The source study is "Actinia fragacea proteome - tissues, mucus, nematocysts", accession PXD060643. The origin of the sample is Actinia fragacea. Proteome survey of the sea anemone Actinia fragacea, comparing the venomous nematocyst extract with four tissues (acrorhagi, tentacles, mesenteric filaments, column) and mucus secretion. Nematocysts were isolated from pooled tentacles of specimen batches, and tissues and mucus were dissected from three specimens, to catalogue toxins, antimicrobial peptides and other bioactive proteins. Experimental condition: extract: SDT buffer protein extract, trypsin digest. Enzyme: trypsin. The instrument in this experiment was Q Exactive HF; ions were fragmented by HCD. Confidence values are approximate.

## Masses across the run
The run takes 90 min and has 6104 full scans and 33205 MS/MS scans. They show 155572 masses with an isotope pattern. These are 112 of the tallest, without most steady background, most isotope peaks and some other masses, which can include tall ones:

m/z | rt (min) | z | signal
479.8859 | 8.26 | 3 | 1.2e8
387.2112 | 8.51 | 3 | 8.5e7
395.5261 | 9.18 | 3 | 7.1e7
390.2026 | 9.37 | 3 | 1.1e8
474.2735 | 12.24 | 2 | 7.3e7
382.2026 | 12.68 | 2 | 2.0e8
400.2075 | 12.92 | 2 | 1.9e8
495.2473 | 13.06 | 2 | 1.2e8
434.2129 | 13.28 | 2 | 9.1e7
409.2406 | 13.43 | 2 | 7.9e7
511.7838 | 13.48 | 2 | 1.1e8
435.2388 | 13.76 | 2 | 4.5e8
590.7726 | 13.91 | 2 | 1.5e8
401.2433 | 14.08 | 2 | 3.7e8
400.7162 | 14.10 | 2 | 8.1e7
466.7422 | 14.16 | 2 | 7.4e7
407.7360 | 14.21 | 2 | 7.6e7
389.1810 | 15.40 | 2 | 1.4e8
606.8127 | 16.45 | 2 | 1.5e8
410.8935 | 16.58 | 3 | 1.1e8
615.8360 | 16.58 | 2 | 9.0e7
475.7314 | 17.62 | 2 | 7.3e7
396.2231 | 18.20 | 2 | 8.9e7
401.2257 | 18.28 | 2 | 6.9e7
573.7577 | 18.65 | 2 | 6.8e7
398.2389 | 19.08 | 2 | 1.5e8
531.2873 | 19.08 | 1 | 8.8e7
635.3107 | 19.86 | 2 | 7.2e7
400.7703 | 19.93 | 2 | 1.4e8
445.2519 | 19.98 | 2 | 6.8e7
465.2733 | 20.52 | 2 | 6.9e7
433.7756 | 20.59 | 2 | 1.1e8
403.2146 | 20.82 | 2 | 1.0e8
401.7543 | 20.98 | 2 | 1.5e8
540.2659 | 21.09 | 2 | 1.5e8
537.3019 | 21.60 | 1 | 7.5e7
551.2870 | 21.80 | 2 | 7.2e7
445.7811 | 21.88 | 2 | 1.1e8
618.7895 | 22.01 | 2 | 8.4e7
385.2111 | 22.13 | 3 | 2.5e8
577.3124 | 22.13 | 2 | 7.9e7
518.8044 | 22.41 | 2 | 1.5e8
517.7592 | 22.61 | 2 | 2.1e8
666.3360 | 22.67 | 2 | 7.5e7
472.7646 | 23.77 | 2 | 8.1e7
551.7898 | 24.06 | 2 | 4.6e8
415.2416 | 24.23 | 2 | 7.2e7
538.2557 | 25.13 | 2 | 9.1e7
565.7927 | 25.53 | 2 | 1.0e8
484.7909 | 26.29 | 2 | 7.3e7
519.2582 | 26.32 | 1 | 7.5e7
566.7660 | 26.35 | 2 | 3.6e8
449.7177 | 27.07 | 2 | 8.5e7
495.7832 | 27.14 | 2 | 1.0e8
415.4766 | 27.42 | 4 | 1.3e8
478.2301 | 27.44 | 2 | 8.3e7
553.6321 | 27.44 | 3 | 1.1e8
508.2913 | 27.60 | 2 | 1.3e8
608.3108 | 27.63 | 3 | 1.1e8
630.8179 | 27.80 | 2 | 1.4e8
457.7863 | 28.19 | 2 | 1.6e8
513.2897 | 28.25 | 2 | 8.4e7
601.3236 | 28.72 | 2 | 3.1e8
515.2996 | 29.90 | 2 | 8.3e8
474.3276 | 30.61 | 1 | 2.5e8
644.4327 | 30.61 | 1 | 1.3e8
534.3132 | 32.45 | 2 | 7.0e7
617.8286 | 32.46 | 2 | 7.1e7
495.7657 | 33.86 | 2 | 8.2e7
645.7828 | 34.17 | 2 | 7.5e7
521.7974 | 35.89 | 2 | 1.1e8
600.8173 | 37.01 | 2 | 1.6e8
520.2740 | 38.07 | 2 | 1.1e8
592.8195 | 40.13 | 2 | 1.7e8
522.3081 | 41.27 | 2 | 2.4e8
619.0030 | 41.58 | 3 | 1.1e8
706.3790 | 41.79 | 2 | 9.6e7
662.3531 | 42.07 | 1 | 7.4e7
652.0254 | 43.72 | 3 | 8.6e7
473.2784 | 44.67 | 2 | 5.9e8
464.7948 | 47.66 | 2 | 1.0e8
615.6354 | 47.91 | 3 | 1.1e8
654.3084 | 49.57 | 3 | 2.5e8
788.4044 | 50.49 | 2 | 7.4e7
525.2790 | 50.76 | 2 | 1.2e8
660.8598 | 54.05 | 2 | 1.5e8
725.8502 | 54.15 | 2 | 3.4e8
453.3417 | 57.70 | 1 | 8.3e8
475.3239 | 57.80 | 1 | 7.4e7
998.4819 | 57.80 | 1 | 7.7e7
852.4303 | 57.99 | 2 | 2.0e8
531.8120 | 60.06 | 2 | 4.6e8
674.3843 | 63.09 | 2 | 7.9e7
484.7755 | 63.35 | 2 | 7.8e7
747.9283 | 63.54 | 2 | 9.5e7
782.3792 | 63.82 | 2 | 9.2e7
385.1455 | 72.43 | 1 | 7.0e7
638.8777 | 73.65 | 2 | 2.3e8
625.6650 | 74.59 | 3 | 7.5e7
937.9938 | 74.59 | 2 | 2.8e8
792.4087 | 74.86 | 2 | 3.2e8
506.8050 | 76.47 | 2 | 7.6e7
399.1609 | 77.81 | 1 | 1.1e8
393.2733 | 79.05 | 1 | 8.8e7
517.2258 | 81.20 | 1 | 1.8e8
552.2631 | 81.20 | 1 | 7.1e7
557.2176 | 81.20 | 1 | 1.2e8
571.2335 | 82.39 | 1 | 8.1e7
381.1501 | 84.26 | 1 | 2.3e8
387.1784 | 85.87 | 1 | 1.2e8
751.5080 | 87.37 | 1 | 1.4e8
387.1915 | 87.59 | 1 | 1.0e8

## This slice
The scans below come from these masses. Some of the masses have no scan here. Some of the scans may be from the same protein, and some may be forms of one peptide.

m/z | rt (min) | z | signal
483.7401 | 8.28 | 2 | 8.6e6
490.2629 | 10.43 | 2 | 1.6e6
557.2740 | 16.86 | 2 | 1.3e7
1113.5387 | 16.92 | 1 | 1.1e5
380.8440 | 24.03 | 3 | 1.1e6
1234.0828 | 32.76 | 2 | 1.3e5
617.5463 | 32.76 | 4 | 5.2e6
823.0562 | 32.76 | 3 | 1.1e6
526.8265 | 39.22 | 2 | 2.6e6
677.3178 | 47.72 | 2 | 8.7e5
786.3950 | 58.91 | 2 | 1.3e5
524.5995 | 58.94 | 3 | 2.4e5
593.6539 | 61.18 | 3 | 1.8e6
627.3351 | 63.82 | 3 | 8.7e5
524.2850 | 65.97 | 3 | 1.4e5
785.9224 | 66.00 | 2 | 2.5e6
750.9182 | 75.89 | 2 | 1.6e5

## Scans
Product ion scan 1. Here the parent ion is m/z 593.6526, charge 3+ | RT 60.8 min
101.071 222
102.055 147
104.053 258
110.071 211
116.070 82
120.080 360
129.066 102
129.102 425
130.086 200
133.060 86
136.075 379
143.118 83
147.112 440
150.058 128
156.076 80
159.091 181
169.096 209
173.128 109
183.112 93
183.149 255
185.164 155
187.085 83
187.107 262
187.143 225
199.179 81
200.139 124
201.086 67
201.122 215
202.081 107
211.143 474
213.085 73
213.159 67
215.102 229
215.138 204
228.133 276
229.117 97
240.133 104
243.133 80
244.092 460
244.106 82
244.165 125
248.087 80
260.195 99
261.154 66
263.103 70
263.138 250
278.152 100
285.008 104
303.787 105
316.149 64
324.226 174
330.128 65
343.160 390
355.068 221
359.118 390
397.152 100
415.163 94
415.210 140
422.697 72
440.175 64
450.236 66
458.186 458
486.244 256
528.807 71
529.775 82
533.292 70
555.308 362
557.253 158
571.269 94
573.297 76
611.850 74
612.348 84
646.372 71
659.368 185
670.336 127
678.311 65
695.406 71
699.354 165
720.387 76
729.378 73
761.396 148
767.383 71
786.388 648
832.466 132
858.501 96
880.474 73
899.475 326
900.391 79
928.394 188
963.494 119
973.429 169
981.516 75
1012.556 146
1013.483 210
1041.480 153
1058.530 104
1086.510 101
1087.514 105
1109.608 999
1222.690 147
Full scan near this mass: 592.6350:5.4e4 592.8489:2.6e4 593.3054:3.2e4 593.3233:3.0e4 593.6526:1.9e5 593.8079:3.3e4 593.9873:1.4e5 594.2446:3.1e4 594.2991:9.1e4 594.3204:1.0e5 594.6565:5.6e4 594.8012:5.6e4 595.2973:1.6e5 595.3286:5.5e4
Peptide: VDDQVLPLISNVAHMK
Match confidence: 0.99
Source protein: Large ribosomal subunit protein eL6 (LOC116291922, A0A6P8HF32, Actinia tenebrosa)
Peaks accounted for:
* 1109.608 = y10
* 786.388 = y7
* 458.186 = b4
* 147.112 = y1
* 129.102 = y1-H2O
* 359.118 = internal DDQ
* 343.160 = internal DQV
* 555.308 = y10^2
* 899.475 = y8
* 187.107 = a2
* 104.053 = imm(M)
* 486.244 = y4
* 215.102 = b2
* 101.071 = imm(Q)
* 110.071 = imm(H)
* 130.086 = y1-NH3
* 324.226 = internal LPL
* 699.354 = y6
* 557.253 = b5
* 1222.690 = y11
* 1012.556 = y9
* 415.210 = y3
* 670.336 = b6
* 278.152 = y2
* 612.348 = y11^2+i
* 611.850 = y11^2
* 880.474 = b8
* 767.383 = b7
* 450.236 = y8^2
* 330.128 = b3
* 440.175 = b4-H2O

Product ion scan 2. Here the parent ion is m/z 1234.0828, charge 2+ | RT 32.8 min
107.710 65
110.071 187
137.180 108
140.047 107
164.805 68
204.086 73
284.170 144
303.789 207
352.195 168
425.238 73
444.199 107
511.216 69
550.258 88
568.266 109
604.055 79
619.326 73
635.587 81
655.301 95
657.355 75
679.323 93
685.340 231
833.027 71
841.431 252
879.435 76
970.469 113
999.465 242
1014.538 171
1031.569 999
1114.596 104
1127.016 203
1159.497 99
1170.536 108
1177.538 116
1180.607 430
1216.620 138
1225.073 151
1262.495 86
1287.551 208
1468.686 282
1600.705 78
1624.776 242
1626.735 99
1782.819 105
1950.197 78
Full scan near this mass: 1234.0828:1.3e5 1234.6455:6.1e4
Peptide: ITHSESSTGVC[+57.0215]QPLEGVGALC[+57.0215]HK
Match confidence: 0.99
Source protein: Alanine--glyoxylate aminotransferase (LOC116300507, A0A6P8ICF4, Actinia tenebrosa)
Peaks accounted for:
* 1180.607 = y11
* 1468.686 = y13
* 841.431 = y8
* 999.465 = b10
* 1624.776 = y15
* 685.340 = y6
* 1287.551 = b12
* 1127.016 = y21^2
* 110.071 = imm(H)
* 352.195 = b3
* 1225.073 = precursor-H2O^2
* 284.170 = y2
* 1177.538 = y22^2
* 970.469 = y9
* 568.266 = b5
* 444.199 = y3
* 1782.819 = b17
* 1626.735 = b15
* 1159.497 = b11
* 655.301 = b6
* 550.258 = b5-H2O

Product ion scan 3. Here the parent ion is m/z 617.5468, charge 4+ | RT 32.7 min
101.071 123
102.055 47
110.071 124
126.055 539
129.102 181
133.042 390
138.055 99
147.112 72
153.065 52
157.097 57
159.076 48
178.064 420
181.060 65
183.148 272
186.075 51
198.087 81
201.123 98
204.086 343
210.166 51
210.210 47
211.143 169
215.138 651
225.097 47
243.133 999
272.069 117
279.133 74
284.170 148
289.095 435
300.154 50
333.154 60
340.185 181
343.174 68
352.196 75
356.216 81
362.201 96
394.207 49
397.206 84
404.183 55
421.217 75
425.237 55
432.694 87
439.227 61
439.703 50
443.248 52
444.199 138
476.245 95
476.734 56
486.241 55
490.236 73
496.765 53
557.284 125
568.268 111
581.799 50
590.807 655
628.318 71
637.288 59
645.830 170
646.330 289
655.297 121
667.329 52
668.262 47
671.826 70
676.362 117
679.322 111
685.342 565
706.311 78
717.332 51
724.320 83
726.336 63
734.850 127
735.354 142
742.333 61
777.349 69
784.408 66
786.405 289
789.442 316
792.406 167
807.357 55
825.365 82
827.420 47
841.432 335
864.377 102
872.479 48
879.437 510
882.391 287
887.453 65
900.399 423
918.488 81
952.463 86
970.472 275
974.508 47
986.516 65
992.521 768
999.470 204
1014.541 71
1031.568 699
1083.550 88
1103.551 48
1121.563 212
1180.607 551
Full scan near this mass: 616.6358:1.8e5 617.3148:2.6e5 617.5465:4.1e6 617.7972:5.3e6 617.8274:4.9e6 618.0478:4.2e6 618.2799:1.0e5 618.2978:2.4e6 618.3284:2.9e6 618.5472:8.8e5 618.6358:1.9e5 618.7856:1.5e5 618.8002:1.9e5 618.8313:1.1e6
The same neutral mass as scan 2, in a different charge state and at about the same time. The peaks in common include scan 2's b6, b10, y2, y3, y6, y8, y9 and y11.
Peptide: ITHSESSTGVC[+57.0215]QPLEGVGALC[+57.0215]HK
Match confidence: 0.99
Source protein: Alanine--glyoxylate aminotransferase (LOC116300507, A0A6P8ICF4, Actinia tenebrosa)
Peaks accounted for:
* 590.807 = y11^2
* 215.138 = b2
* 685.342 = y6
* 1180.607 = y11
* 900.399 = b9
* 133.042 = imm(C(cam))
* 841.432 = y8
* 882.391 = b9-H2O
* 970.472 = y9
* 999.470 = b10
* 129.102 = y1-H2O
* 340.185 = internal PLE
* 645.830 = y12-H2O^2
* 284.170 = y2
* 735.354 = y13^2+i
* 444.199 = y3
* 734.850 = y13^2
* 557.284 = y4
* 110.071 = imm(H)
* 101.071 = imm(Q)
* 655.297 = b6
* 568.268 = b5
* 1083.550 = y10
* 952.463 = y9-H2O
* 397.206 = internal PLEG
* 724.320 = b7-H2O
* 825.365 = b8-H2O
* 421.217 = y8^2
* 352.196 = b3
* 490.236 = y13^3
* 147.112 = y1
* 628.318 = y5
* 343.174 = y6^2
* 784.408 = y7
* 726.336 = y13-NH3^2
* 742.333 = b7
* 439.227 = b4
* 637.288 = b6-H2O
* 476.734 = y9-H2O^2
* 300.154 = internal LEG
* 581.799 = y11-H2O^2
* 394.207 = y11^3
* 102.055 = imm(E)

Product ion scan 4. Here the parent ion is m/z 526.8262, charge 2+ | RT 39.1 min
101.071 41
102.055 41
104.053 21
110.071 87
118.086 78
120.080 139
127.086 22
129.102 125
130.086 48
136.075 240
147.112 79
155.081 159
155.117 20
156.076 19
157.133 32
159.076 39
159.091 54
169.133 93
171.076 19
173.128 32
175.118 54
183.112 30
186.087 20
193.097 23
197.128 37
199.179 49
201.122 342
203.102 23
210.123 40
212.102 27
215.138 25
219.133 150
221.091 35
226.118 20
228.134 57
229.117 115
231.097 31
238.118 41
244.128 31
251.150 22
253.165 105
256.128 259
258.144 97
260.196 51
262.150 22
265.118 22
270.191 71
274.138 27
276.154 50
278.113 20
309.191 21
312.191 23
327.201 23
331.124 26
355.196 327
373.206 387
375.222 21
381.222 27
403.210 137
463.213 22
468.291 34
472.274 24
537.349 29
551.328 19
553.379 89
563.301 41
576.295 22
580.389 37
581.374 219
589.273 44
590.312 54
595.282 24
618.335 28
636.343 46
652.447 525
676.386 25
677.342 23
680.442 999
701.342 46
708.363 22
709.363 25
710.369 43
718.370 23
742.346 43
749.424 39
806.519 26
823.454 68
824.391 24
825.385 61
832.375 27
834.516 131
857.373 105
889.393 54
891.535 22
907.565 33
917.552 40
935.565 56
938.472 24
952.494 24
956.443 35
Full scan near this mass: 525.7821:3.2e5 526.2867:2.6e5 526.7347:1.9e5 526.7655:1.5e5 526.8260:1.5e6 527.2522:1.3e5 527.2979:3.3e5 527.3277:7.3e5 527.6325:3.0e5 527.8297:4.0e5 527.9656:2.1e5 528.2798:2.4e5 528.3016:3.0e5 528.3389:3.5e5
Peptide: LRPTIVPGTV
Match confidence: 0.99
Source protein: Large ribosomal subunit protein eL6 (LOC116291922, A0A6P8HF32, Actinia tenebrosa)
Peaks accounted for:
* 680.442 = b6
* 652.447 = a6
* 373.206 = y4
* 201.122 = y2-H2O
* 355.196 = y4-H2O
* 256.128 = internal PGT
* 581.374 = b5
* 155.081 = internal PG
* 219.133 = y2
* 834.516 = b8
* 253.165 = b2-NH3
* 258.144 = y3-H2O
* 169.133 = internal VP-CO
* 553.379 = a5
* 118.086 = y1
* 270.191 = b2
* 935.565 = b9
* 276.154 = y3
* 238.118 = internal PGT-H2O
* 917.552 = b9-H2O
* 159.076 = internal GT
* 197.128 = internal VP
* 468.291 = b4
* 907.565 = a9
* 806.519 = a8
* 215.138 = internal TI
* 472.274 = y5
* 312.191 = internal PTI
* 127.086 = internal PG-CO

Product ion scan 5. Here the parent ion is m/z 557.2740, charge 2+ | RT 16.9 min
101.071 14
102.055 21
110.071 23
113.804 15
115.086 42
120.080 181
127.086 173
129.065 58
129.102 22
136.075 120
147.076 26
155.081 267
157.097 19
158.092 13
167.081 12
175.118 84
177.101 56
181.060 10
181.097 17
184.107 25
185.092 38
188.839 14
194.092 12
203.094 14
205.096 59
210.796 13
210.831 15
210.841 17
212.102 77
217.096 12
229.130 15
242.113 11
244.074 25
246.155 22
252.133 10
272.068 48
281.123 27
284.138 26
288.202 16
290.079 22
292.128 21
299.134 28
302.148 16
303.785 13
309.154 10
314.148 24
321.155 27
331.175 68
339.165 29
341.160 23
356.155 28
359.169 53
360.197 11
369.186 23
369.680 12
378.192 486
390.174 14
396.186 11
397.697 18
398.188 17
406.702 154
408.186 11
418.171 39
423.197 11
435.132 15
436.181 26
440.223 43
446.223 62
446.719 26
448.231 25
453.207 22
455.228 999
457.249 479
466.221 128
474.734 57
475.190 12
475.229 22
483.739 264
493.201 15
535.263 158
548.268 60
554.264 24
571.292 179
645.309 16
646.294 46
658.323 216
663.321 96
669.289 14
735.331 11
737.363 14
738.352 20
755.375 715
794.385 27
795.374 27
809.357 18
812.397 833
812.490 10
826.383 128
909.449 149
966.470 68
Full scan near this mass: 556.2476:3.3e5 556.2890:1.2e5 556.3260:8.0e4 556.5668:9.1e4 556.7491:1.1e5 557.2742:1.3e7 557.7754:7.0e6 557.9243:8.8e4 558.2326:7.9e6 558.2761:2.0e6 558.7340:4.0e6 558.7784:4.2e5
Peptide: FGPGPSNPNAR
Match confidence: 0.99
Source protein: Alanine--glyoxylate aminotransferase (LOC116300507, A0A6P8ICF4, Actinia tenebrosa)
Peaks accounted for:
* 455.228 = y9^2
* 812.397 = y8
* 755.375 = y7
* 378.192 = y7^2
* 457.249 = y4
* 155.081 = internal GP
* 483.739 = y10^2
* 658.323 = y6
* 120.080 = imm(F)
* 571.292 = y5
* 127.086 = internal GP-CO
* 406.702 = y8^2
* 909.449 = y9
* 175.118 = y1
* 212.102 = internal NP
* 331.175 = a4
* 966.470 = y10
* 446.223 = y9-H2O^2
* 548.268 = precursor-H2O^2
* 205.096 = b2
* 474.734 = y10-H2O^2
* 177.101 = a2
* 359.169 = b4
* 440.223 = y4-NH3
* 185.092 = internal PS
* 339.165 = internal PGPS
* 356.155 = internal GPSN
* 299.134 = internal PSN
* 321.155 = y6-NH3^2
* 281.123 = internal PSN-H2O
* 794.385 = y8-H2O
* 795.374 = y8-NH3
* 284.138 = b3-H2O
* 446.719 = y9-NH3^2
* 184.107 = internal NP-CO
* 554.264 = y5-NH3
* 369.186 = y7-H2O^2
* 341.160 = b4-H2O
* 475.229 = y10-NH3^2
* 453.207 = internal PGPSN
* 246.155 = y2
* 738.352 = y7-NH3
* 157.097 = internal PS-CO
* 397.697 = y8-H2O^2
* 398.188 = y8-NH3^2
* 302.148 = b3
* 229.130 = y2-NH3
* 737.363 = y7-H2O
* 158.092 = y1-NH3
* 167.081 = internal PS-H2O
* 369.680 = y7-NH3^2
* 360.197 = y3
* 242.113 = internal GPS
* 396.186 = internal PSNP
* 309.154 = internal GPGP
* 252.133 = internal PGP

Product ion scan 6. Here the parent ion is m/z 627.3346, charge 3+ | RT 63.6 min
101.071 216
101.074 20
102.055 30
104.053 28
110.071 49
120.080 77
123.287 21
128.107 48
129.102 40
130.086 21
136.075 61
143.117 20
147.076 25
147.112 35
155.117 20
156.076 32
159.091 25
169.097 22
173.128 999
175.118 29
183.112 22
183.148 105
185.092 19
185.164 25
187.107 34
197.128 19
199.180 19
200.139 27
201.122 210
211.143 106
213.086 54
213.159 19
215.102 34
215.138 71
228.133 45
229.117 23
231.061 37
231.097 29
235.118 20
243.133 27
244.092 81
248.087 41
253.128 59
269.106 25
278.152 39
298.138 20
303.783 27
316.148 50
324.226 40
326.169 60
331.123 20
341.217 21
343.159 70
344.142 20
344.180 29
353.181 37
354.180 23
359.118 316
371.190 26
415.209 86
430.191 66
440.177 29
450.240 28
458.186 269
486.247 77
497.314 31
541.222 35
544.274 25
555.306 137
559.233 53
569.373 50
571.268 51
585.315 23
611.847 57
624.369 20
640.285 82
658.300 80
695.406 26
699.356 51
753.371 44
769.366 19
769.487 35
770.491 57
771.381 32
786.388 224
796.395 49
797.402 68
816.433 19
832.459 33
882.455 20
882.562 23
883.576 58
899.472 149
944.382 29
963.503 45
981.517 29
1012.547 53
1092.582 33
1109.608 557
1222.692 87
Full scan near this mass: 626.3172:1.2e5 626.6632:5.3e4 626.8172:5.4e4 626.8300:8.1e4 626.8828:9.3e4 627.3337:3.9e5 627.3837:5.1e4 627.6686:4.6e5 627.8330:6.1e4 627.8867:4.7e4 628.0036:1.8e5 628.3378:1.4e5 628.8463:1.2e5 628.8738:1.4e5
Relative to scan 1, the neutral mass is about 101.05 Da heavier. Shared peaks include scan 1's y7, y8, y8^2, y9, y10, y10^2, y11 and y11^2. Shifted by that mass: scan 1's b2 to 316.148 (b3 here), b4 to 559.233 (b5 here), b5 to 658.300 (b6 here), b6 to 771.381 (b7 here), b8 to 981.517 (b9 here).
Peptide: TVDDQVLPLISNVAHMK
Match confidence: 0.99
Source protein: Large ribosomal subunit protein eL6 (LOC116291922, A0A6P8HF32, Actinia tenebrosa)
Peaks accounted for:
* 173.128 = a2
* 1109.608 = y10
* 359.118 = internal DDQ
* 458.186 = internal VDDQ
* 786.388 = y7
* 101.071 = imm(Q)
* 201.122 = b2
* 899.472 = y8
* 555.306 = y10^2
* 211.143 = internal LP
* 183.148 = internal LP-CO
* 1222.692 = y11
* 415.209 = y3
* 640.285 = b6-H2O
* 244.092 = internal DQ
* 658.300 = b6
* 486.247 = y4
* 343.159 = internal DQV
* 611.847 = y11^2
* 1012.547 = y9
* 559.233 = b5
* 699.356 = y6
* 316.148 = b3
* 110.071 = imm(H)
* 963.503 = b9-H2O
* 228.133 = internal QV
* 753.371 = b7-H2O
* 324.226 = internal LPL
* 129.102 = y1-H2O
* 278.152 = y2
* 231.061 = internal DD
* 541.222 = b5-H2O
* 147.112 = y1
* 187.107 = internal VD-CO
* 215.102 = internal VD
* 1092.582 = y10-NH3
* 771.381 = b7
* 981.517 = b9
* 104.053 = imm(M)
* 450.240 = y8^2
* 200.139 = internal QV-CO
* 269.106 = internal HM
* 185.164 = internal VL-CO
* 585.315 = y5
* 183.112 = b2-H2O
* 130.086 = y1-NH3
* 341.217 = internal QVL
* 624.369 = internal PLISNV
* 298.138 = b3-H2O
* 213.159 = internal VL
* 769.366 = y7-NH3

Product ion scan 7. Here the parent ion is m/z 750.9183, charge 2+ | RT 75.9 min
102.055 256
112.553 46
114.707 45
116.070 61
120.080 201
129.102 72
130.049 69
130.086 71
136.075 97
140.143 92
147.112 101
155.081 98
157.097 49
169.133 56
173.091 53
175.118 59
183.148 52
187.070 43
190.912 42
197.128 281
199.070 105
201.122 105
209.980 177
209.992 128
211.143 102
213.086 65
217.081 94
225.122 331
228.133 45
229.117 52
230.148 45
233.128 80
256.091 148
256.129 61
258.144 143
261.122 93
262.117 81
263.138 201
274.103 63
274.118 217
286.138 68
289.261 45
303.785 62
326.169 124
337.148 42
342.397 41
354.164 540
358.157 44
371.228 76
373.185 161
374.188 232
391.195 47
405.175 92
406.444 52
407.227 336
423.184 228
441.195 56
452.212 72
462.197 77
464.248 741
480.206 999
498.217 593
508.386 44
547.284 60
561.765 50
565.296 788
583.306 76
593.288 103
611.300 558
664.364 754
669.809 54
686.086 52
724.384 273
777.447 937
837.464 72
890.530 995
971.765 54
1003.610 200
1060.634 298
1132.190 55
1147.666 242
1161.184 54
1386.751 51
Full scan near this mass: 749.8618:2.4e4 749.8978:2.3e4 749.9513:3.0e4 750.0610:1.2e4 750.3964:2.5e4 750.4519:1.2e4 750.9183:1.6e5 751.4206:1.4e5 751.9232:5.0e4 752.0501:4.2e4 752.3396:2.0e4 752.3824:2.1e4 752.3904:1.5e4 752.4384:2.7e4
Peptide: [-17.0265]-QLESGLLLVTGPYK
Match confidence: 0.99
Source protein: Large ribosomal subunit protein eL6 (LOC116291922, A0A6P8HF32, Actinia tenebrosa)
Peaks accounted for:
* 480.206 = b5-H2O
* 890.530 = y8
* 777.447 = y7
* 565.296 = y5
* 664.364 = y6
* 464.248 = y4
* 498.217 = b5
* 611.300 = b6
* 354.164 = b3
* 407.227 = y3
* 225.122 = b2
* 1060.634 = y10
* 197.128 = a2
* 724.384 = b7
* 102.055 = imm(E)
* 1147.666 = y11
* 423.184 = b4-H2O
* 1003.610 = y9
* 256.091 = internal ESG-H2O
* 258.144 = internal SGL
* 326.169 = a3
* 201.122 = internal VT
* 199.070 = internal ES-H2O
* 593.288 = b6-H2O
* 147.112 = y1
* 155.081 = internal GP
* 136.075 = imm(Y)
* 217.081 = internal ES
* 261.122 = internal PY
* 233.128 = internal PY-CO
* 583.306 = a6
* 371.228 = internal SGLL
* 129.102 = y1-H2O
* 837.464 = b8
* 130.086 = y1-NH3
* 274.103 = internal ESG
* 256.129 = internal TGP
* 547.284 = y5-H2O
* 441.195 = b4

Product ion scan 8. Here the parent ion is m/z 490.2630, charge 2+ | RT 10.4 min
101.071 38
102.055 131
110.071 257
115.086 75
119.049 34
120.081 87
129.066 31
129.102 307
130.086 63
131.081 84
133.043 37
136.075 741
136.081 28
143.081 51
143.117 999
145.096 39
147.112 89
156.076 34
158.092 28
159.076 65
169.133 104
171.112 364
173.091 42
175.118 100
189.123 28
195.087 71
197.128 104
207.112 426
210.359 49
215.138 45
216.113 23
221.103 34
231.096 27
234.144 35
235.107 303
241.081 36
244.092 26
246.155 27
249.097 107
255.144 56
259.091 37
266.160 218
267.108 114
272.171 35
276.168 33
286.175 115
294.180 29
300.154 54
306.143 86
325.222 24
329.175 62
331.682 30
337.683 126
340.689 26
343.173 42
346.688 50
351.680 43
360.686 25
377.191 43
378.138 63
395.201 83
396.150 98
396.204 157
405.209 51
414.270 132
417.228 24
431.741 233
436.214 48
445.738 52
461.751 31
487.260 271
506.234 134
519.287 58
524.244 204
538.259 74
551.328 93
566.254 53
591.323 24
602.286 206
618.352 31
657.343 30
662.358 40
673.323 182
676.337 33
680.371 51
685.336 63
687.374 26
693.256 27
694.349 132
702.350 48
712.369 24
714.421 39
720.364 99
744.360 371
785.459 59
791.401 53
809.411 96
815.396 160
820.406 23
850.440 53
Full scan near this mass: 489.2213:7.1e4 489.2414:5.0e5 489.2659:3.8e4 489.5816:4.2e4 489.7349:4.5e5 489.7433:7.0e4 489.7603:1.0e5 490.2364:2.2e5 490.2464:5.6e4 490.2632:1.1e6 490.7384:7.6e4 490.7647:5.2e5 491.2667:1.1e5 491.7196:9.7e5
Peptide: GLEEHKPVA
Match confidence: 0.99
Source protein: Alanine--glyoxylate aminotransferase (LOC116300507, A0A6P8ICF4, Actinia tenebrosa)
Peaks accounted for:
* 143.117 = a2
* 171.112 = b2
* 110.071 = imm(H)
* 524.244 = internal EEHK
* 396.204 = b7^2
* 694.349 = b6
* 414.270 = y4
* 102.055 = imm(E)
* 286.175 = y3
* 396.150 = internal EEH
* 809.411 = y7
* 551.328 = y5
* 395.201 = internal EHK
* 538.259 = a5
* 378.138 = internal EEH-H2O
* 300.154 = b3
* 791.401 = b7
* 566.254 = b5
* 445.738 = b8^2
* 680.371 = y6
* 405.209 = y7^2
* 377.191 = internal EHK-H2O
* 662.358 = y6-H2O
* 676.337 = b6-H2O
* 276.168 = y5^2
* 461.751 = y8^2
* 331.682 = y6-H2O^2
* 189.123 = y2
* 340.689 = y6^2
* 325.222 = internal KPV

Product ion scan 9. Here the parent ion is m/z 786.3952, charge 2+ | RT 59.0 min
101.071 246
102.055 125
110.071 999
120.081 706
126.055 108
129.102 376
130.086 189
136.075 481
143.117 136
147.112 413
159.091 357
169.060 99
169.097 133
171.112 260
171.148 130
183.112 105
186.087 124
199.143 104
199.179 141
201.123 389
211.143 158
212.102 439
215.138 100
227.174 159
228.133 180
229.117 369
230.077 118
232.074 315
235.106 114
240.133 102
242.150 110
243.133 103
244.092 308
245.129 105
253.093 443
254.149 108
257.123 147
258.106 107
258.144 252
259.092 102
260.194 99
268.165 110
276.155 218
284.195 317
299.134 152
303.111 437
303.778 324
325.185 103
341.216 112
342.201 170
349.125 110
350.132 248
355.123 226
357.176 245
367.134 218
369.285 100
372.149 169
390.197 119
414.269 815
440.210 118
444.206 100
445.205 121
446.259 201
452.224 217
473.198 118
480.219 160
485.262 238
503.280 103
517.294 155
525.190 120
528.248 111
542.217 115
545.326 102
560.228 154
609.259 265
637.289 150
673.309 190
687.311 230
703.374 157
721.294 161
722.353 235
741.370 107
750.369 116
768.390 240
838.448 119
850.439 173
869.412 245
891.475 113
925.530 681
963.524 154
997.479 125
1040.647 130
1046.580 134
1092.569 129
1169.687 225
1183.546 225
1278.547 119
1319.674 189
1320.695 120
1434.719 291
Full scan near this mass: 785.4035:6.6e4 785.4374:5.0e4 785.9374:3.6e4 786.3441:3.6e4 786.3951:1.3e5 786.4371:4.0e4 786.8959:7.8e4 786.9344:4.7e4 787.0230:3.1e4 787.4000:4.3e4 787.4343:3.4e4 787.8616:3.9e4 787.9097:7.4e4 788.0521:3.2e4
Peptide: HDNIEIFWAGIEK
Match confidence: 0.99
Source protein: Alanine--glyoxylate aminotransferase (LOC116300507, A0A6P8ICF4, Actinia tenebrosa)
Peaks accounted for:
* 110.071 = imm(H)
* 120.081 = imm(F)
* 253.093 = b2
* 147.112 = y1
* 129.102 = y1-H2O
* 159.091 = imm(W)
* 1434.719 = y12
* 609.259 = b5
* 258.144 = y2-H2O
* 357.176 = internal NIE
* 869.412 = b7
* 1183.546 = b10
* 367.134 = b3
* 276.155 = y2
* 452.224 = a4
* 446.259 = y4
* 130.086 = y1-NH3
* 850.439 = y7
* 480.219 = b4
* 703.374 = y6
* 517.294 = y5
* 963.524 = y8
* 1092.569 = y9
* 102.055 = imm(E)
* 528.248 = b8^2
* 242.150 = internal AGI
* 349.125 = b3-H2O
* 503.280 = internal IEIF

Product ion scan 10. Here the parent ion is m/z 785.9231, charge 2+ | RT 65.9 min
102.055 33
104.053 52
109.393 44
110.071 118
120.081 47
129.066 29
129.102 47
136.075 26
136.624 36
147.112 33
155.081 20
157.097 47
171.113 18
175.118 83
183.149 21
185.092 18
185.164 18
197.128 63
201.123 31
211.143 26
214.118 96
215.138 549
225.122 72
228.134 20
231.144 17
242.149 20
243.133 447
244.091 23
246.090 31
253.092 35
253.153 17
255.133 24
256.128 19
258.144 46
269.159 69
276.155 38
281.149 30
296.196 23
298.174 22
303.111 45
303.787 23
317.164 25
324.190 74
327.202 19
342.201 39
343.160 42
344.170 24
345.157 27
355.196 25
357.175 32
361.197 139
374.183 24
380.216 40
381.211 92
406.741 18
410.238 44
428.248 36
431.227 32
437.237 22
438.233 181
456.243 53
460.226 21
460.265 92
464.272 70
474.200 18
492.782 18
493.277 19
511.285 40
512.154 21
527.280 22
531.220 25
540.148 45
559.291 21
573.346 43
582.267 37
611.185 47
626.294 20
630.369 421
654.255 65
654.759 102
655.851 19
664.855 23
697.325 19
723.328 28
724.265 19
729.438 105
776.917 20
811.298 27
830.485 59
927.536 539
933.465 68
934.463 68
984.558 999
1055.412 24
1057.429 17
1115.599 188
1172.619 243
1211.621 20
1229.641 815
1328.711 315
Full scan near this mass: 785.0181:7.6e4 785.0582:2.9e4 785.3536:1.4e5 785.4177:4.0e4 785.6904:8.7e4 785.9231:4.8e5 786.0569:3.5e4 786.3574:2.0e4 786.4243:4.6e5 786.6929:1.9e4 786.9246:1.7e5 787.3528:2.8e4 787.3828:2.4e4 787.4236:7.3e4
Peptide: EIVGGMGPTVGLVWR
Match confidence: 0.99
Source protein: Alanine--glyoxylate aminotransferase (LOC116300507, A0A6P8ICF4, Actinia tenebrosa)
Peaks accounted for:
* 984.558 = y9
* 1229.641 = y12
* 215.138 = a2
* 927.536 = y8
* 243.133 = b2
* 630.369 = y5
* 1328.711 = y13
* 1172.619 = y11
* 1115.599 = y10
* 438.233 = b5-H2O
* 361.197 = y2
* 729.438 = y6
* 214.118 = internal VGG
* 460.265 = y3
* 381.211 = b4-H2O
* 175.118 = y1
* 324.190 = b3-H2O
* 225.122 = b2-H2O
* 464.272 = y8^2
* 830.485 = y7
* 456.243 = b5
* 104.053 = imm(M)
* 129.102 = internal VG-CO
* 157.097 = internal VG
* 258.144 = internal TVG
* 303.111 = internal GGMG
* 573.346 = y4
* 342.201 = b3
* 428.248 = a5
* 102.055 = a1
* 246.090 = internal GGM
* 201.123 = internal TV
* 345.157 = internal VGGM
* 355.196 = internal GPTV
* 344.170 = y2-NH3
* 664.855 = y13^2
* 298.174 = internal PTV
* 155.081 = internal GP
* 626.294 = b7-H2O
* 1211.621 = y12-H2O
* 776.917 = precursor-H2O^2
* 655.851 = y13-H2O^2
* 327.202 = internal IVGG
* 256.128 = internal GPT
* 406.741 = y7-H2O^2
* 492.782 = y9^2
* 171.113 = internal GL

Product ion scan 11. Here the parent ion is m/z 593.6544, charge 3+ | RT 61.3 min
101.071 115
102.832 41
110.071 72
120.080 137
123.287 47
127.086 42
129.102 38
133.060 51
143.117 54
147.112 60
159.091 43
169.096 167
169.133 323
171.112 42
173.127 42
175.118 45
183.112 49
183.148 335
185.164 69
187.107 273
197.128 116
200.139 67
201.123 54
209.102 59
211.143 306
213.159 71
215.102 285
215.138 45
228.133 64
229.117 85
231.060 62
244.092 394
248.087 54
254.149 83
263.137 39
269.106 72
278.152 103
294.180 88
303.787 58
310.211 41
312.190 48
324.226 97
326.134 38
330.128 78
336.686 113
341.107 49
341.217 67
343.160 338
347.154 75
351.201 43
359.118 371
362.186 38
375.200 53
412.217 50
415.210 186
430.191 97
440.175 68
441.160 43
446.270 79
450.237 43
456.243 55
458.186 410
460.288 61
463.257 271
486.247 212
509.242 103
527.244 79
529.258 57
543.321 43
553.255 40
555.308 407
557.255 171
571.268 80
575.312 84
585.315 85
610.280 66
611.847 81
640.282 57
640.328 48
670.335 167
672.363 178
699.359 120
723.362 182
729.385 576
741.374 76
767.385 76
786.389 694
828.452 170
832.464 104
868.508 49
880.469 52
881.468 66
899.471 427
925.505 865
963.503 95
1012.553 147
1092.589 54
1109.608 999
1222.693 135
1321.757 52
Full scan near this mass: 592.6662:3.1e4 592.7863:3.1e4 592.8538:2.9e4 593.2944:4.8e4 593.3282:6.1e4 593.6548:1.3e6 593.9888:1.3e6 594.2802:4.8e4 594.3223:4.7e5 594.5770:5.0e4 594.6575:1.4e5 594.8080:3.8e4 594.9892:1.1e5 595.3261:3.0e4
The same precursor as scan 1. Shared peaks include scan 1's y7, y8, y8^2, y9, y10, y10^2, y11 and y11^2.
Peptide: VDDQVLPLISNVAHMK
Match confidence: 0.99
Source protein: Large ribosomal subunit protein eL6 (LOC116291922, A0A6P8HF32, Actinia tenebrosa)
Peaks accounted for:
* 1109.608 = y10
* 786.389 = y7
* 899.471 = y8
* 458.186 = b4
* 555.308 = y10^2
* 244.092 = internal DQ
* 359.118 = internal DDQ
* 343.160 = internal DQV
* 183.148 = internal LP-CO
* 211.143 = internal LP
* 215.102 = b2
* 187.107 = a2
* 486.247 = y4
* 415.210 = y3
* 557.255 = b5
* 670.335 = b6
* 1012.553 = y9
* 1222.693 = y11
* 699.359 = y6
* 101.071 = imm(Q)
* 278.152 = y2
* 324.226 = internal LPL
* 430.191 = a4
* 585.315 = y5
* 611.847 = y11^2
* 330.128 = b3
* 767.385 = b7
* 269.106 = internal HM
* 110.071 = imm(H)
* 213.159 = internal VL
* 185.164 = internal VL-CO
* 440.175 = b4-H2O
* 200.139 = internal QV-CO
* 341.217 = internal QVL
* 881.468 = y8-H2O
* 228.133 = internal QV
* 231.060 = internal DD
* 147.112 = y1
* 209.102 = internal AH
* 529.258 = a5
* 456.243 = internal DQVL
* 1092.589 = y10-NH3
* 143.117 = internal VA-CO
* 201.123 = internal IS
* 880.469 = b8
* 1321.757 = y12
* 183.112 = internal IS-H2O
* 441.160 = b4-NH3
* 450.237 = y8^2
* 171.112 = internal VA
* 173.127 = internal IS-CO
* 310.211 = internal VLP
* 129.102 = y1-H2O

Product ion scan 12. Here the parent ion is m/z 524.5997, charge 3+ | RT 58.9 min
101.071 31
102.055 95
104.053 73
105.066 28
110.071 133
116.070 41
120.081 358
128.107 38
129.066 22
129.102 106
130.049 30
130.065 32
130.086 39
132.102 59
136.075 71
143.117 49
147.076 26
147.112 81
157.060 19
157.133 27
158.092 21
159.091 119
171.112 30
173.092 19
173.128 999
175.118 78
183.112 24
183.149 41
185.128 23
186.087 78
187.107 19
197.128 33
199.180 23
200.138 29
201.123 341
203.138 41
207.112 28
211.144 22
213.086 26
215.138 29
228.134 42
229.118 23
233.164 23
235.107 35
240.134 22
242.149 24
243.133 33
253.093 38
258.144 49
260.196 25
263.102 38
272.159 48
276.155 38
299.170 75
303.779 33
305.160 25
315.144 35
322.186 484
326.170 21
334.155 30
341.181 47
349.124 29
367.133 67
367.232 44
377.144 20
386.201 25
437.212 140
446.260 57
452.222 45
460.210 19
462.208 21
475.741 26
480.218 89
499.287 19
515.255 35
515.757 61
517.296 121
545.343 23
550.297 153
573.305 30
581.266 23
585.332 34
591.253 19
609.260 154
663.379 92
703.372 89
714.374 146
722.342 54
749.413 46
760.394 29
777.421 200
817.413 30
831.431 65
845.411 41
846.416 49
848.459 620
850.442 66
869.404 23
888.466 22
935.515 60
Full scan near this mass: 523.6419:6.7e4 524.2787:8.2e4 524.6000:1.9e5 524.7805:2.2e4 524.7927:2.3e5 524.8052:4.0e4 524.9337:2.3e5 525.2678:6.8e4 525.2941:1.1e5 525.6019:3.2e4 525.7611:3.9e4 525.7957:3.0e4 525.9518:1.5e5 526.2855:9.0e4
Same neutral mass as scan 9, at another charge and at about the same time. Recurring here: scan 9's b5, b7, y1, y2, y4, y5, y6 and y7.
Peptide: HDNIEIFWAGIEK
Match confidence: 0.99
Source protein: Alanine--glyoxylate aminotransferase (LOC116300507, A0A6P8ICF4, Actinia tenebrosa)
Peaks accounted for:
* 120.081 = imm(F)
* 609.260 = b5
* 110.071 = imm(H)
* 517.296 = y5
* 159.091 = imm(W)
* 129.102 = y1-H2O
* 102.055 = imm(E)
* 480.218 = b4
* 703.372 = y6
* 147.112 = y1
* 367.133 = b3
* 850.442 = y7
* 446.260 = y4
* 722.342 = b6
* 258.144 = y2-H2O
* 452.222 = a4
* 130.086 = y1-NH3
* 276.155 = y2
* 253.093 = b2
* 315.144 = internal WAG
* 349.124 = b3-H2O
* 242.149 = internal AGI
* 581.266 = a5
* 869.404 = b7
* 462.208 = b4-H2O
* 499.287 = y5-H2O
* 591.253 = b5-H2O

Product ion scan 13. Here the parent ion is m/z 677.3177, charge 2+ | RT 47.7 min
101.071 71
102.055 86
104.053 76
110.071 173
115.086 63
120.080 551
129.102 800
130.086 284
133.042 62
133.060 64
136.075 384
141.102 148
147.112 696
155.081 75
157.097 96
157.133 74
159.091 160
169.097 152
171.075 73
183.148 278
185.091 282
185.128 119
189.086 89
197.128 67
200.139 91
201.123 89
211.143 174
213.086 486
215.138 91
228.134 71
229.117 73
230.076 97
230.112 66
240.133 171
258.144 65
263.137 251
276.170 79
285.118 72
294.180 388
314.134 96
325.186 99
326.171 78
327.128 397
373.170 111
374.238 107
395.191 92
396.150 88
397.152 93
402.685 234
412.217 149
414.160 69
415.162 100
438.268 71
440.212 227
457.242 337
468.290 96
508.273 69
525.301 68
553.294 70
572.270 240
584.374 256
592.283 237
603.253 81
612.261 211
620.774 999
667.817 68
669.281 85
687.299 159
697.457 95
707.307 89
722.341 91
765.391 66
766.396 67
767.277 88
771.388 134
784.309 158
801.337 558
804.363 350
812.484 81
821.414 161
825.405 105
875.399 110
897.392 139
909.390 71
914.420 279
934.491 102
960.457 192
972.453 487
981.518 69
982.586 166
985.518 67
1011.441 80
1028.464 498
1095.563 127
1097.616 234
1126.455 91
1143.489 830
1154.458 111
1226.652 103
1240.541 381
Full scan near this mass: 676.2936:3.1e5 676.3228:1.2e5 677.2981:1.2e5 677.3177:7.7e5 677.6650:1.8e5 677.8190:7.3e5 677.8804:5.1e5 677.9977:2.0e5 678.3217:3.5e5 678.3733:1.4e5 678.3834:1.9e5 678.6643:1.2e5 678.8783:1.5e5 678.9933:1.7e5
Peptide: LPDNLNDDYFK
Match confidence: 0.99
Source protein: Large ribosomal subunit protein eL6 (LOC116291922, A0A6P8HF32, Actinia tenebrosa)
Peaks accounted for:
* 620.774 = y10^2
* 1143.489 = y9
* 129.102 = y1-H2O
* 147.112 = y1
* 801.337 = y6
* 120.080 = imm(F)
* 1028.464 = y8
* 213.086 = internal PD
* 327.128 = internal PDN
* 294.180 = y2
* 136.075 = imm(Y)
* 1240.541 = y10
* 457.242 = y3
* 130.086 = y1-NH3
* 185.091 = internal PD-CO
* 914.420 = y7
* 183.148 = a2
* 572.270 = y4
* 440.212 = b4
* 612.261 = y10-NH3^2
* 211.143 = b2
* 687.299 = y5
* 784.309 = y6-NH3
* 412.217 = a4
* 897.392 = b8
* 230.076 = internal DN
* 200.139 = internal NL-CO
* 1126.455 = y9-NH3
* 669.281 = y5-H2O
* 1011.441 = y8-NH3
* 276.170 = y2-H2O
* 326.171 = b3
* 228.134 = internal NL
* 553.294 = b5
* 525.301 = a5

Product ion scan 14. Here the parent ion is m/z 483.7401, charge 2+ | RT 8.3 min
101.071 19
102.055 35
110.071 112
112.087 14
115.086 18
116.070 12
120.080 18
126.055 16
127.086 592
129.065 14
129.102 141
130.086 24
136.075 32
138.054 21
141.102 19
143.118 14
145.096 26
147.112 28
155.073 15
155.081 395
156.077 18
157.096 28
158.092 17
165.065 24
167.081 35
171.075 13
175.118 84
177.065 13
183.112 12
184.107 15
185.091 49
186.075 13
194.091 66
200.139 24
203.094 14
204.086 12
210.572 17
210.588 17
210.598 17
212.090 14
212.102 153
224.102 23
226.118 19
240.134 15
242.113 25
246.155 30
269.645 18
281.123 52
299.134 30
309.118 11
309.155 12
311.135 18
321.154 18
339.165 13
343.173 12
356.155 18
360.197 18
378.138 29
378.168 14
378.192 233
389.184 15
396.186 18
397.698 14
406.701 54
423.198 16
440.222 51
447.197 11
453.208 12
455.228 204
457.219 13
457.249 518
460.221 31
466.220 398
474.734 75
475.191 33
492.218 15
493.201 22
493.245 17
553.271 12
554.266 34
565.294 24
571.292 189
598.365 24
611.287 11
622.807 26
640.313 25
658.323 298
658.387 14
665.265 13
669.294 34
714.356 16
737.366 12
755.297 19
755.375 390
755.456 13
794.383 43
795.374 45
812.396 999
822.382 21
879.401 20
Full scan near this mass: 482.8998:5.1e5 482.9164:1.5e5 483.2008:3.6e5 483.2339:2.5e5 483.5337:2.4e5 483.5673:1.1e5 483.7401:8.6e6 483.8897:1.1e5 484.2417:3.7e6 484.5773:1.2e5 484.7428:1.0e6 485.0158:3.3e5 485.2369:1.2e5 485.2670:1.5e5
Compared with scan 5, the neutral mass is about 147.07 Da lighter. Shared peaks include scan 5's y4, y5, y6, y7, y7^2, y8, y8^2 and y9^2. Shifted by that mass: scan 5's b3 to 155.081 (b2 here), b4 to 212.102 (b3 here).
Peptide: GPGPSNPNAR
Match confidence: 0.99
Source protein: Alanine--glyoxylate aminotransferase (LOC116300507, A0A6P8ICF4, Actinia tenebrosa)
Peaks accounted for:
* 812.396 = y8
* 127.086 = a2
* 457.249 = y4
* 155.081 = b2
* 755.375 = y7
* 658.323 = y6
* 378.192 = y7^2
* 455.228 = y9^2
* 571.292 = y5
* 212.102 = b3
* 175.118 = y1
* 474.734 = precursor-H2O^2
* 194.091 = b3-H2O
* 406.701 = y8^2
* 281.123 = internal PSN-H2O
* 440.222 = y4-NH3
* 185.091 = internal PS
* 795.374 = y8-NH3
* 794.383 = y8-H2O
* 167.081 = internal PS-H2O
* 554.266 = y5-NH3
* 299.134 = internal PSN
* 246.155 = y2
* 157.096 = internal PS-CO
* 640.313 = y6-H2O
* 242.113 = internal GPS
* 224.102 = internal GPS-H2O
* 493.201 = b6-NH3
* 360.197 = y3
* 321.154 = y6-NH3^2
* 396.186 = b5
* 356.155 = internal GPSN
* 158.092 = y1-NH3
* 492.218 = b6-H2O
* 184.107 = a3
* 397.698 = y8-H2O^2
* 112.087 = imm(R-NH3)
* 339.165 = internal PGPS
* 737.366 = y7-H2O
* 309.155 = b4
* 343.173 = y3-NH3
* 453.208 = internal PGPSN

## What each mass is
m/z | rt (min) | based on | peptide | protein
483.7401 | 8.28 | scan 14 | GPGPSNPNAR | Alanine--glyoxylate aminotransferase (A0A6P8ICF4)
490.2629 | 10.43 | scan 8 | GLEEHKPVA | Alanine--glyoxylate aminotransferase (A0A6P8ICF4)
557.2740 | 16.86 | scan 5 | FGPGPSNPNAR | Alanine--glyoxylate aminotransferase (A0A6P8ICF4)
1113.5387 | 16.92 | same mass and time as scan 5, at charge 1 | FGPGPSNPNAR | Alanine--glyoxylate aminotransferase (A0A6P8ICF4)
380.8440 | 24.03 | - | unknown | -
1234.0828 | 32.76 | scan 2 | ITHSESSTGVC[+57.0215]QPLEGVGALC[+57.0215]HK | Alanine--glyoxylate aminotransferase (A0A6P8ICF4)
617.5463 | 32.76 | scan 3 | ITHSESSTGVC[+57.0215]QPLEGVGALC[+57.0215]HK | Alanine--glyoxylate aminotransferase (A0A6P8ICF4)
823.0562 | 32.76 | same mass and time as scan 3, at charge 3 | ITHSESSTGVC[+57.0215]QPLEGVGALC[+57.0215]HK | Alanine--glyoxylate aminotransferase (A0A6P8ICF4)
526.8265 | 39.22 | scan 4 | LRPTIVPGTV | Large ribosomal subunit protein eL6 (A0A6P8HF32)
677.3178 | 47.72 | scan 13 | LPDNLNDDYFK | Large ribosomal subunit protein eL6 (A0A6P8HF32)
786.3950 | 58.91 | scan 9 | HDNIEIFWAGIEK | Alanine--glyoxylate aminotransferase (A0A6P8ICF4)
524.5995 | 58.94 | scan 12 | HDNIEIFWAGIEK | Alanine--glyoxylate aminotransferase (A0A6P8ICF4)
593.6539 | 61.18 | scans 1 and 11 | VDDQVLPLISNVAHMK | Large ribosomal subunit protein eL6 (A0A6P8HF32)
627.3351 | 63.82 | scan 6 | TVDDQVLPLISNVAHMK | Large ribosomal subunit protein eL6 (A0A6P8HF32)
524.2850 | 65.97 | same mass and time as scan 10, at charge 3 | EIVGGMGPTVGLVWR | Alanine--glyoxylate aminotransferase (A0A6P8ICF4)
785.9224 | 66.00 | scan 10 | EIVGGMGPTVGLVWR | Alanine--glyoxylate aminotransferase (A0A6P8ICF4)
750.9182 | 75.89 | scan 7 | [-17.0265]-QLESGLLLVTGPYK | Large ribosomal subunit protein eL6 (A0A6P8HF32)

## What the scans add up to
- Scans 1, 4, 6, 7, 11 and 13: 5 peptides of Large ribosomal subunit protein eL6 (LOC116291922, A0A6P8HF32, Actinia tenebrosa). These scans cover residues 93-102, 120-133, 161-171 and 203-219 of its 239 residues.
- Scans 2, 3, 5, 8, 9, 10, 12 and 14: 6 peptides of Alanine--glyoxylate aminotransferase (LOC116300507, A0A6P8ICF4, Actinia tenebrosa). These scans cover residues 30-40, 146-154, 157-179, 296-308 and 351-365 of its 396 residues.